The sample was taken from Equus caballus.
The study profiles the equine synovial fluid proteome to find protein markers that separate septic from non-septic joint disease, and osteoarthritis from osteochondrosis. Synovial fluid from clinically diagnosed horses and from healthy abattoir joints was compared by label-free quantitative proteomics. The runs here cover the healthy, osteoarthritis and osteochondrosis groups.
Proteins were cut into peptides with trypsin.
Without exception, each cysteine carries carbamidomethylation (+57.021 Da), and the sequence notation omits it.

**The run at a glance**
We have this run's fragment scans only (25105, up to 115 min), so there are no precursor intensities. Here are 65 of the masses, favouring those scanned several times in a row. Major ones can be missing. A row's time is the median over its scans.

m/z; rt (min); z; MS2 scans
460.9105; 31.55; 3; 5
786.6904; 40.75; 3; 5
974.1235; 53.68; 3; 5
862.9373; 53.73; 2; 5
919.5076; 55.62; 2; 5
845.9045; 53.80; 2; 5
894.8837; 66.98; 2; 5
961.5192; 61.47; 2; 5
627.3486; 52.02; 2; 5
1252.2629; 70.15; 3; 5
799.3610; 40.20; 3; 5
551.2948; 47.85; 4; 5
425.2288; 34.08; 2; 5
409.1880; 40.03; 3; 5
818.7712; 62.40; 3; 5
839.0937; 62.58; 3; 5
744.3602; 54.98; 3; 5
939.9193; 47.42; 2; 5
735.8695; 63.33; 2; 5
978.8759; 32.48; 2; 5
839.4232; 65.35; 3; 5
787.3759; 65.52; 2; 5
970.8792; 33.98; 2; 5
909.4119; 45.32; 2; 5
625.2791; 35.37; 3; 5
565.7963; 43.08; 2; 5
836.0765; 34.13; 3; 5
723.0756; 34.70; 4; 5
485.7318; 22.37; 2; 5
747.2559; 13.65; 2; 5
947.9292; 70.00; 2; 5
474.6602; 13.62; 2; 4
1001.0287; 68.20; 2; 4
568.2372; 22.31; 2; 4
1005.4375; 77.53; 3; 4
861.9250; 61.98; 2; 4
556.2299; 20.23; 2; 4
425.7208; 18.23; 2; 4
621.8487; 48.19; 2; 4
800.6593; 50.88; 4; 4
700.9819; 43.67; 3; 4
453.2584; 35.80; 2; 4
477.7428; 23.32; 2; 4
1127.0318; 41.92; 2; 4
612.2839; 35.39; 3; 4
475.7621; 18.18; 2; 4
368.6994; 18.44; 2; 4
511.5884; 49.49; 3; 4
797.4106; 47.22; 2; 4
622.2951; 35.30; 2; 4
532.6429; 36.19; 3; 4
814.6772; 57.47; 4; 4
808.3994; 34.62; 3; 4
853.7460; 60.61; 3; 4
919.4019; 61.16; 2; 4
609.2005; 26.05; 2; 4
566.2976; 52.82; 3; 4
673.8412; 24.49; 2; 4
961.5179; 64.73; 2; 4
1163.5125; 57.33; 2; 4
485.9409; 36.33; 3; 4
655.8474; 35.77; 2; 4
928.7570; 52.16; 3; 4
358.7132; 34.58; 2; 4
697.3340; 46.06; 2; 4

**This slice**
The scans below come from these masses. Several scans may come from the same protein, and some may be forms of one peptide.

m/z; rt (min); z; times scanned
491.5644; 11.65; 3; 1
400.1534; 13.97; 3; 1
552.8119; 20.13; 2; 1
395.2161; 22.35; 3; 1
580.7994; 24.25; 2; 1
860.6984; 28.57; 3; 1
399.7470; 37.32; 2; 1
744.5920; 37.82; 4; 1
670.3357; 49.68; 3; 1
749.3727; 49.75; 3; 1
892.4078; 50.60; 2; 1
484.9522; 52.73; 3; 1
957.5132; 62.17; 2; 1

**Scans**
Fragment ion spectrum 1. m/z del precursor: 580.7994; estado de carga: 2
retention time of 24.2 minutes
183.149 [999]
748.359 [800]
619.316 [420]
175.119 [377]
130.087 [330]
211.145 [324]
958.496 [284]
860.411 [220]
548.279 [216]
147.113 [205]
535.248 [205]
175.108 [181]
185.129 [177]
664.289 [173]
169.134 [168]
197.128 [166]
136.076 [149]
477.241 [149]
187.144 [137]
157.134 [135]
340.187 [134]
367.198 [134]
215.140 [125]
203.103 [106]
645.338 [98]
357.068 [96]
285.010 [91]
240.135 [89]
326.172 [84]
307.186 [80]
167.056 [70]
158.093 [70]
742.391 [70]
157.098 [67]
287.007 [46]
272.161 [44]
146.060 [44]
Peptide: TTPIEAASSGAR (confidence 0.99)
Protein: Hematopoietic cell-specific Lyn substrate 1 (HCLS1, A0A9L0TC63)
Identified fragments: y1-NH3 (158.093), a2 (175.108), y1 (175.119), b2 (203.103), a3 (272.161), int(PIE) (340.187), y5 (477.241), y6 (548.279), y7 (619.316), y8 (748.359), y10 (958.496)

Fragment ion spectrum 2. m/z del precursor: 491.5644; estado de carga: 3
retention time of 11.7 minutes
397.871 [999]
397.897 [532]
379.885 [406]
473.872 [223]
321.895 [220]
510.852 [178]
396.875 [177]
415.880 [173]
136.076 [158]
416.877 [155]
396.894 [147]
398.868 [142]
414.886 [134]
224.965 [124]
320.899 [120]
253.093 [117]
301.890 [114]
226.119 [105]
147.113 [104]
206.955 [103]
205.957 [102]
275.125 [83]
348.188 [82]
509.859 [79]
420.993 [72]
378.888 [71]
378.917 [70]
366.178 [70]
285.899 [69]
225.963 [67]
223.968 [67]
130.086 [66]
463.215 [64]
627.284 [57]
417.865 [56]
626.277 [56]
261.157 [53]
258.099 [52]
Peptide: LDHHTDKYDSNK (confidence 0.90)
Protein: Coagulation factor XIII A chain (F13A1, F6UZI2)
Identified fragments: y1-NH3 (130.086), Imm-Y (136.076), y1 (147.113), y2 (261.157), y3 (348.188), b3 (366.178), y4 (463.215), y5 (626.277)

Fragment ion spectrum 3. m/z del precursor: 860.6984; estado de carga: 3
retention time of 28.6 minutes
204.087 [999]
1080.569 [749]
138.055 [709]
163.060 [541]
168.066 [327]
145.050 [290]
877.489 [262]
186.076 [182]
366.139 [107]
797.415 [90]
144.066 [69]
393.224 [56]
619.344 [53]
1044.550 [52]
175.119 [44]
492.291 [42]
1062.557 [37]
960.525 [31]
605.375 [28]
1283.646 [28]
Peptide: N(HexNAc2Hex8)GTLVAFR (confidence 0.90)
Protein: SMB domain-containing protein (F6VTD3)
Identified fragments: oxonium HexNAc fragment (138.055), oxonium HexNAc fragment (144.066), oxonium HexNAc-2H2O (168.066), y1 (175.119), oxonium HexNAc-H2O (186.076), oxonium HexNAc (204.087), oxonium HexHexNAc (366.139), y3 (393.224), y4 (492.291), y5 (605.375), Y0 (877.489), Y1 (1080.569), Y2 (1283.646)

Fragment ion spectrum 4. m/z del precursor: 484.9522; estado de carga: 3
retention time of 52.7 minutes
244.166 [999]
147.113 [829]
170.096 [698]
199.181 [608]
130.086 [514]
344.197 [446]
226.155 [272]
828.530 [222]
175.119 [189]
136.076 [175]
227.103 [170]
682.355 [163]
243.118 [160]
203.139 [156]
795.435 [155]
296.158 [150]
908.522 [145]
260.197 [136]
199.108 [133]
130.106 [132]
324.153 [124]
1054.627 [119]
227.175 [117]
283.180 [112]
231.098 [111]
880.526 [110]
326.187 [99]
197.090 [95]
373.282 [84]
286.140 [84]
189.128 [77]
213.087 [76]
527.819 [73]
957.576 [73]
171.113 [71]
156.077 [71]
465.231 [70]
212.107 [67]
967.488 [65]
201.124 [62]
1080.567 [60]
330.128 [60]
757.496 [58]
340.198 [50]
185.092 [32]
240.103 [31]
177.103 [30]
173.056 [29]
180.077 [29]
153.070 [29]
Peptide: ILGDPEALRDLLK (confidence 0.99)
Protein: Transforming growth factor-beta-induced protein ig-h3 (TGFBI, F6UMQ4)
Identified fragments: y1-NH3 (130.086), y1 (147.113), a2 (199.181), b2 (227.175), y2 (260.197), int(LGD) (286.140), y3 (373.282), y9++ (527.819), int(PEALRD) (682.355), y6 (757.496), y7 (828.530), y8 (957.576), y9 (1054.627), b10 (1080.567)

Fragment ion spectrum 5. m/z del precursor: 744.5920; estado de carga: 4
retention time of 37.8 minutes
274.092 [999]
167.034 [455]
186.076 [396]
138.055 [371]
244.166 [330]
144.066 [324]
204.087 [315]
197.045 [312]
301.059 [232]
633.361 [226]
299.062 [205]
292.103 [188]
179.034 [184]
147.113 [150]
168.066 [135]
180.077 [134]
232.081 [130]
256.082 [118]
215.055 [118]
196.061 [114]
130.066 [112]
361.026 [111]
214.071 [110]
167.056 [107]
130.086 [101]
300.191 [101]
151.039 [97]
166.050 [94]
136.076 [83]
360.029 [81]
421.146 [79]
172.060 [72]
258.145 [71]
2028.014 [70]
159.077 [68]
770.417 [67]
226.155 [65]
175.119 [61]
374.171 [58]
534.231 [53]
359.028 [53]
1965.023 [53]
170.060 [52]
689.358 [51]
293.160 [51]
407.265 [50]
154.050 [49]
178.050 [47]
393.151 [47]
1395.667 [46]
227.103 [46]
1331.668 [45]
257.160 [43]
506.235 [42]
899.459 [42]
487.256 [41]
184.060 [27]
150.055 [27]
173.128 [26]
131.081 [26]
Peptide: ASPTRPSSM(ox)VVEHPEFLK + O-linked sugar of composition HexNAc1Hex1NeuAc2 (+947.323 Da) (site open) (confidence 0.90)
Protein: Gelsolin (GSN, A0A9L0TSS0)
Identified fragments: y1-NH3 (130.086), a2 (131.081), oxonium HexNAc fragment (138.055), oxonium HexNAc fragment (144.066), y1 (147.113), b2 (159.077), oxonium HexNAc-2H2O (168.066), oxonium HexNAc-H2O (186.076), oxonium HexNAc (204.087), int(PE) (227.103), oxonium NeuAc-H2O (274.092), oxonium NeuAc (292.103), int(PEF) (374.171), y3 (407.265), int(PEFL) (487.256), y5 (633.361), y6 (770.417), y7 (899.459), y11 (1331.668), b13 (1395.667), Y0 (2028.014)

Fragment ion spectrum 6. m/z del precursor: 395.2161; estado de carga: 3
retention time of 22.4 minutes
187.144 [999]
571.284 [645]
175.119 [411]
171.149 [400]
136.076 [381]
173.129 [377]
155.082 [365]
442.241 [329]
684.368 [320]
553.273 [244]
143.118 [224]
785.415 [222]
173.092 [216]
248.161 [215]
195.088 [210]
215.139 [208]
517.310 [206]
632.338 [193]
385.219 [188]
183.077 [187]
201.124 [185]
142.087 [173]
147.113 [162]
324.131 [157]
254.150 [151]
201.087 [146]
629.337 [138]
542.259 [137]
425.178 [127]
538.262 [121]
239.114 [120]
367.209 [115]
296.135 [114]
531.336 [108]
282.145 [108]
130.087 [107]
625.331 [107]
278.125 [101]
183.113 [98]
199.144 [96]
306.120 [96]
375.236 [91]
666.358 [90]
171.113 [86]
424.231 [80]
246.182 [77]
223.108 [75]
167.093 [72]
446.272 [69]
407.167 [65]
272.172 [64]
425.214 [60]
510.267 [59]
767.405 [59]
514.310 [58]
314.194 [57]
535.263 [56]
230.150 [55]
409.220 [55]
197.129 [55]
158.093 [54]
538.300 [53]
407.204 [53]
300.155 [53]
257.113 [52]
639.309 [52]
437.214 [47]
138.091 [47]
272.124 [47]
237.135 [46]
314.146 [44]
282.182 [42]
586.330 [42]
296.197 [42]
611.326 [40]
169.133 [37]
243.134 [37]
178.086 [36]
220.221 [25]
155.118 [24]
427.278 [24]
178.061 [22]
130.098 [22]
Peptide: EAVVTLEGHTK (confidence 0.99)
Protein: Coronin (CORO1A, A0A9L0R8Q7)
Identified fragments: y1-NH3 (130.087), y1 (147.113), a2 (173.092), b2-H2O (183.077), b2 (201.087), y2-H2O (230.150), y2 (248.161), int(GHT-H2O) (278.125), b3-H2O (282.145), int(GHT) (296.135), b3 (300.155), int(EGH-H2O) (306.120), int(EGH) (324.131), y3-H2O (367.209), y3 (385.219), y4-H2O (424.231), int(EGHT) (425.178), y4-NH3 (425.214), int(LEGH) (437.214), y4 (442.241), b10-H2O++ (510.267), y5-H2O (553.273), y5 (571.284), y6-H2O (666.358), y6 (684.368), y7-H2O (767.405), y7 (785.415)

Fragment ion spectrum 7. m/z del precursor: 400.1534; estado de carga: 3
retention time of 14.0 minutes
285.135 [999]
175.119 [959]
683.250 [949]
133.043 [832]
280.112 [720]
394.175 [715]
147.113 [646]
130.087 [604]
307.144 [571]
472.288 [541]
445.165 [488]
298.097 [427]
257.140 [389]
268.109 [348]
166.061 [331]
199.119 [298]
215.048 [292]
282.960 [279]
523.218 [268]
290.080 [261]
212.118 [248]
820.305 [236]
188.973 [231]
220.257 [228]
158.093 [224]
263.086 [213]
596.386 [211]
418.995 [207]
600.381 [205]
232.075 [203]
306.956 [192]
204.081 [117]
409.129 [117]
Peptide: ACFHCESCK (confidence 0.99)
Protein: LIM and SH3 domain protein 1 (LASP1, F6PSB8)
Identified fragments: y1-NH3 (130.087), Imm-C(cam) (133.043), y1 (147.113), a2 (204.081), b2 (232.075), y2 (307.144), y3 (394.175), int(CFH) (445.165), y4 (523.218), y5 (683.250), y6 (820.305)

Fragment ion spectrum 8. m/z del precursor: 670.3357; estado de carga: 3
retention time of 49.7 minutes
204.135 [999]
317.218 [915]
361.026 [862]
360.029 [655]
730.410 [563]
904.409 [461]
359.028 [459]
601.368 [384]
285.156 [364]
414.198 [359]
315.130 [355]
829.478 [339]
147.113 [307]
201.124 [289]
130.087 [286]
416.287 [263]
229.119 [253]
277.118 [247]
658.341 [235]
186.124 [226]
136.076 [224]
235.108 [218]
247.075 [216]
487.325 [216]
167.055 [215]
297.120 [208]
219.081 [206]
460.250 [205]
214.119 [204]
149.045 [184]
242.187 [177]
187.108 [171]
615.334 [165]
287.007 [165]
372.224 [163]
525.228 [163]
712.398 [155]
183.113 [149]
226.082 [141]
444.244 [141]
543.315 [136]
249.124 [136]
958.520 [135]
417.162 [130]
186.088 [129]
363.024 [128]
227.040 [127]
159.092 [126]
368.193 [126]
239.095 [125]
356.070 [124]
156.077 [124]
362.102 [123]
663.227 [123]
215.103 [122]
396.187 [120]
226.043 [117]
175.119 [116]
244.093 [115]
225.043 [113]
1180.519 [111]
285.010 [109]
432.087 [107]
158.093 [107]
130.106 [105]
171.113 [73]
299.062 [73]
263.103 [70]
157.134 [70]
Peptide: LKSDVDMDFEVENAVLGK (confidence 0.99)
Protein: Coagulation factor XIII A chain (F13A1, F6UZI2)
Identified fragments: y1-NH3 (130.087), y1 (147.113), y2-H2O (186.124), y2-NH3 (187.108), y2 (204.135), b2 (242.187), int(NAV) (285.156), int(ENA-H2O) (297.120), int(ENA) (315.130), y3 (317.218), int(DMD) (362.102), int(VENA) (414.198), y4 (416.287), int(SDVD) (417.162), b4 (444.244), y5 (487.325), b5 (543.315), y6 (601.368), b6 (658.341), y7-H2O (712.398), y7 (730.410), y8 (829.478), b8 (904.409), y9 (958.520), b10 (1180.519)

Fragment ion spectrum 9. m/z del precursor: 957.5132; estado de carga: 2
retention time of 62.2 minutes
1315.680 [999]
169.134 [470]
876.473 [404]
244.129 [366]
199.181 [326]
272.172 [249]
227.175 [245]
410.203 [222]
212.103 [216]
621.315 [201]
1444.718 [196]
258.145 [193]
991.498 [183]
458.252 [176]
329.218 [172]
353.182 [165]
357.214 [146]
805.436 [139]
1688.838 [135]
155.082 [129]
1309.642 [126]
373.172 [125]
Peptide: ILSGVEPNLDAALYWPR (confidence 0.99)
Protein: Matrix metalloproteinase-19 (MMP19, A0A9L0TG68)
Identified fragments: a2 (199.181), int(PN) (212.103), b2 (227.175), int(SGV) (244.129), int(LSG) (258.145), y2 (272.172), int(LSGV) (357.214), int(SGVE) (373.172), y3 (458.252), y4 (621.315), y6 (805.436), y7 (876.473), y8 (991.498), y11 (1315.680), y12 (1444.718)

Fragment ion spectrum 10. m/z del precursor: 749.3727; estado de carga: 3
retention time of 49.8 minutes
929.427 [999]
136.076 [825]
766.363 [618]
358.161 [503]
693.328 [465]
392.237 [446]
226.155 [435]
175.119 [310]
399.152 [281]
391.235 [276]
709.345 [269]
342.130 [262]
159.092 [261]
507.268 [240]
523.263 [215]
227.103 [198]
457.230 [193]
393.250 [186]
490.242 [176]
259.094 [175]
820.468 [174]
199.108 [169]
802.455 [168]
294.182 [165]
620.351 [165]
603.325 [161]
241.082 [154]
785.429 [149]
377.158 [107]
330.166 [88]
Peptide: QGAHIIVTPEDGVYGWNFSR (confidence 0.90)
Protein: Pantetheinase (VNN1, F6Z129)
Identified fragments: Imm-Y (136.076), Imm-W (159.092), y1 (175.119), int(TP) (199.108), int(PE) (227.103), int(PED) (342.130), b4-NH3 (377.158), int(PEDG) (399.152), b5-NH3 (490.242), b5 (507.268), y4 (523.263), b6-NH3 (603.325), b6 (620.351), y5 (709.345), y6 (766.363), b8-H2O (802.455), b8 (820.468), y7 (929.427)

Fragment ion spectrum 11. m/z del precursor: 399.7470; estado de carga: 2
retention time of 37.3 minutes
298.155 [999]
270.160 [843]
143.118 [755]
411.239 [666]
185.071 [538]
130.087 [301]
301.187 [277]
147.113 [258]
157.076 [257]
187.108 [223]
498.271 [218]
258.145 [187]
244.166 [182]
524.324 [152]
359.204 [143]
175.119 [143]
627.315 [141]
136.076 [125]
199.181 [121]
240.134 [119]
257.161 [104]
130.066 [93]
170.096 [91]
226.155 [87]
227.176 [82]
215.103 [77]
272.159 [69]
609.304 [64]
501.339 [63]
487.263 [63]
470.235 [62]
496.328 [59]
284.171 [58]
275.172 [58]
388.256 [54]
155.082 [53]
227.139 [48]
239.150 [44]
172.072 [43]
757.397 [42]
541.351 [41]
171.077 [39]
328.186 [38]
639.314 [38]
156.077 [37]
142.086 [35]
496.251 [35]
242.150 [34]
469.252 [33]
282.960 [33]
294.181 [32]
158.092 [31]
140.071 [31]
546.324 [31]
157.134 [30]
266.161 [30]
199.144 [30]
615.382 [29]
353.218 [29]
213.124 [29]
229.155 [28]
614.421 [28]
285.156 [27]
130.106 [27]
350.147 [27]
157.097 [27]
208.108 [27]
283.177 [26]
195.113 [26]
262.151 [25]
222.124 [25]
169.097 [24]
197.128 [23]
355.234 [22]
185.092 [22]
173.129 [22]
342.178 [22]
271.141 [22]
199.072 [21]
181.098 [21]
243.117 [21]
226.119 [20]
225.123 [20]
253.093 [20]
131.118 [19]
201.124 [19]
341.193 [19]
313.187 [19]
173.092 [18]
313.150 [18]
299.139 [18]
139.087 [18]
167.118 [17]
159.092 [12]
Peptide: unknown

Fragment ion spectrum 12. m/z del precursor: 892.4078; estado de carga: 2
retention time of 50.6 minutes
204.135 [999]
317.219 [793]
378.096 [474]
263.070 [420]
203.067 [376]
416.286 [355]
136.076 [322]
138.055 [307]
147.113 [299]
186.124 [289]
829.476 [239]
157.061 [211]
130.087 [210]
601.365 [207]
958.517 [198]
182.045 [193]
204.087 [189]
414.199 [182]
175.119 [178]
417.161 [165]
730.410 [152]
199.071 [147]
Compared with scan 8, this peptide measures about 225.18 Da lighter. Shared peaks include that scan's y1, y2, y3, y4, y6, y7, y8 and y9.
Peptide: SDVDM(ox)DFEVENAVLGK (confidence 0.99)
Protein: Coagulation factor XIII A chain (F13A1, F6UZI2)
Identified fragments: y1-NH3 (130.087), y1 (147.113), y2-H2O (186.124), b2 (203.067), y2 (204.135), int(DM(ox)) (263.070), y3 (317.219), int(DM(ox)D) (378.096), int(VENA) (414.199), y4 (416.286), b4 (417.161), y6 (601.365), y7 (730.410), y8 (829.476), y9 (958.517)

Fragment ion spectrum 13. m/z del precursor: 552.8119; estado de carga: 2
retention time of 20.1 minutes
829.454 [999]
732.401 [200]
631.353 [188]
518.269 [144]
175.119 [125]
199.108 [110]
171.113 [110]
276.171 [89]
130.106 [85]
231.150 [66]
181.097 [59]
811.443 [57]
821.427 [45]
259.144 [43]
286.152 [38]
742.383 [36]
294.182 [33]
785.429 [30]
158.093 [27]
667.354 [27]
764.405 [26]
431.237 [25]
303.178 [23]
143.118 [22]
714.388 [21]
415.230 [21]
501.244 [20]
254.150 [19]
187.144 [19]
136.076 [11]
Peptide: FKPTLSQQR (confidence 0.99)
Protein: Inter-alpha-trypsin inhibitor heavy chain 4 (ITIH4, A0A3Q2H3F6)
Identified fragments: y1-NH3 (158.093), int(PT-CO) (171.113), y1 (175.119), int(PT-H2O) (181.097), int(PT) (199.108), b2-NH3 (259.144), b2 (276.171), y2-NH3 (286.152), b5++ (294.182), y2 (303.178), y7++ (415.230), y3 (431.237), y4-NH3 (501.244), y4 (518.269), y5 (631.353), y6-H2O (714.388), y6 (732.401), y7-H2O (811.443), y7 (829.454)

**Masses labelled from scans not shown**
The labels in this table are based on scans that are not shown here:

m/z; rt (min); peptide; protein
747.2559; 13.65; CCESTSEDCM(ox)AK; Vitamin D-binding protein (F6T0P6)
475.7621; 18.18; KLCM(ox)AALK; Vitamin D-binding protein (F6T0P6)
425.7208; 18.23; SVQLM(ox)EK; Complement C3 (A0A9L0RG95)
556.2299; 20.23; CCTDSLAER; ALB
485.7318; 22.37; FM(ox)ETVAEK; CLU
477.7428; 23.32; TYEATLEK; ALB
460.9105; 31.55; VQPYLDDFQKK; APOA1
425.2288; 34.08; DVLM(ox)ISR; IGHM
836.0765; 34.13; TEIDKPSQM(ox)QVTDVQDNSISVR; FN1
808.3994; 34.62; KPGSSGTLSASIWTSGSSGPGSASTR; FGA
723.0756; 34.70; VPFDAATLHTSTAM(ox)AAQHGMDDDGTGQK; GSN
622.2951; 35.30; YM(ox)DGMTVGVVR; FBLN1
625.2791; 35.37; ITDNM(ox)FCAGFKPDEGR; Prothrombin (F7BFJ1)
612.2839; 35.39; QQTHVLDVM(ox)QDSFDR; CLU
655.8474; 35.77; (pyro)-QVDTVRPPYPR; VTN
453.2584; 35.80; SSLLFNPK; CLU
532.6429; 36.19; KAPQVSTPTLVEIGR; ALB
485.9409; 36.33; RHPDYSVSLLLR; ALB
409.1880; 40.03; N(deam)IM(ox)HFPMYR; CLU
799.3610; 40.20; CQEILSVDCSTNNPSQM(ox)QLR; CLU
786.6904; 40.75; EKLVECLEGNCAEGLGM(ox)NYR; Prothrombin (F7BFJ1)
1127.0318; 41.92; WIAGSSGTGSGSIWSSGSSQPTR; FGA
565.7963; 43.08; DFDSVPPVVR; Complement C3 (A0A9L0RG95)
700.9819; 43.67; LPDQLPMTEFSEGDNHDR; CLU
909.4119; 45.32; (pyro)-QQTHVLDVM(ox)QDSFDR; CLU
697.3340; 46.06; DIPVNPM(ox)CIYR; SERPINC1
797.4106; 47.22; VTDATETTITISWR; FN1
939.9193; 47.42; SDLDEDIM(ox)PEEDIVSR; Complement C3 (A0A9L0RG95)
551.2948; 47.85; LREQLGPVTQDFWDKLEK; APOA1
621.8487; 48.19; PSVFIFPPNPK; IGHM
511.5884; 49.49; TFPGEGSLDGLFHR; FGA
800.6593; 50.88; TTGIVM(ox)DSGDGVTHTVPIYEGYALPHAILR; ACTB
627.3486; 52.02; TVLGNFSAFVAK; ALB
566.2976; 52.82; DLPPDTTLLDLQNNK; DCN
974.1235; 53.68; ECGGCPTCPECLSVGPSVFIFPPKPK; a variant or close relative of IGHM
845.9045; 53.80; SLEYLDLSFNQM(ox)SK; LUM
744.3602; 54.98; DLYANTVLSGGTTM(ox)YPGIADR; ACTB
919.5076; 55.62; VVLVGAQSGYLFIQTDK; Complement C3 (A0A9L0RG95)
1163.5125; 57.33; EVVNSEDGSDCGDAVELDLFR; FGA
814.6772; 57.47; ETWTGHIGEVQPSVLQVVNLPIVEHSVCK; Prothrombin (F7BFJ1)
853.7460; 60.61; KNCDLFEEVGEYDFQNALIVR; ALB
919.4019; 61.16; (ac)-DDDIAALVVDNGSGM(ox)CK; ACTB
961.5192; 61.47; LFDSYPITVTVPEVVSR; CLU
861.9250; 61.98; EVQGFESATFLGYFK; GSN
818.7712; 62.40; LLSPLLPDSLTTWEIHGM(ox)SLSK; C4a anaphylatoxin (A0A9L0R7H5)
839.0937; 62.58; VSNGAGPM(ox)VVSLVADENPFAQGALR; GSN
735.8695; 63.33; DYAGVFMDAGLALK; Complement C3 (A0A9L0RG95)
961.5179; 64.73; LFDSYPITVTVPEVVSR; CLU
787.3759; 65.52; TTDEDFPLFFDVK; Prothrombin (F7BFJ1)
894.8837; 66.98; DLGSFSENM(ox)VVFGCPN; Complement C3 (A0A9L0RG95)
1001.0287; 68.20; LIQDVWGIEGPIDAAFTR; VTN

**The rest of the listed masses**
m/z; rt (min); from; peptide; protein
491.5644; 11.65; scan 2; LDHHTDKYDSNK; F13A1
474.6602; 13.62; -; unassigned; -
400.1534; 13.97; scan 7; ACFHCESCK; LASP1
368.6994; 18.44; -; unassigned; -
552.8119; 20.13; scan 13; FKPTLSQQR; ITIH4
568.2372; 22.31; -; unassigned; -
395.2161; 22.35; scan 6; EAVVTLEGHTK; CORO1A
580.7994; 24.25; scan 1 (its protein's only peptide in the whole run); TTPIEAASSGAR; HCLS1 (rests on one peptide)
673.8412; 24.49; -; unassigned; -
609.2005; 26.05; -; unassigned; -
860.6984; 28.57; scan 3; N(HexNAc2Hex8)GTLVAFR; SMB domain-containing protein (F6VTD3)
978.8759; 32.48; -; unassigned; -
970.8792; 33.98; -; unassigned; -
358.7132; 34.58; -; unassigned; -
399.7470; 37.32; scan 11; unassigned; -
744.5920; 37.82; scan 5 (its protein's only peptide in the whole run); ASPTRPSSM(ox)VVEHPEFLK plus O-linked sugar of composition HexNAc1Hex1NeuAc2 (+947.323 Da), site not determined; GSN (rests on one peptide)
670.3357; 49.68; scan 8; LKSDVDMDFEVENAVLGK; F13A1
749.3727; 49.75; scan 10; QGAHIIVTPEDGVYGWNFSR; VNN1
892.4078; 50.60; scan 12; SDVDM(ox)DFEVENAVLGK; F13A1
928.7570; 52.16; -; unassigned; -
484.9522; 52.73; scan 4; ILGDPEALRDLLK; TGFBI
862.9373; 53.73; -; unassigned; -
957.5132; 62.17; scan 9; ILSGVEPNLDAALYWPR; MMP19
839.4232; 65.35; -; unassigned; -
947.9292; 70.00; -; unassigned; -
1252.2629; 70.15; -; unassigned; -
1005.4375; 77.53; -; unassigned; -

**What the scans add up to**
- Scans 2, 8 and 12: 3 peptides of Coagulation factor XIII A chain (F13A1, F6UZI2). These scans cover residues 63-74 and 515-532 of its 732 residues.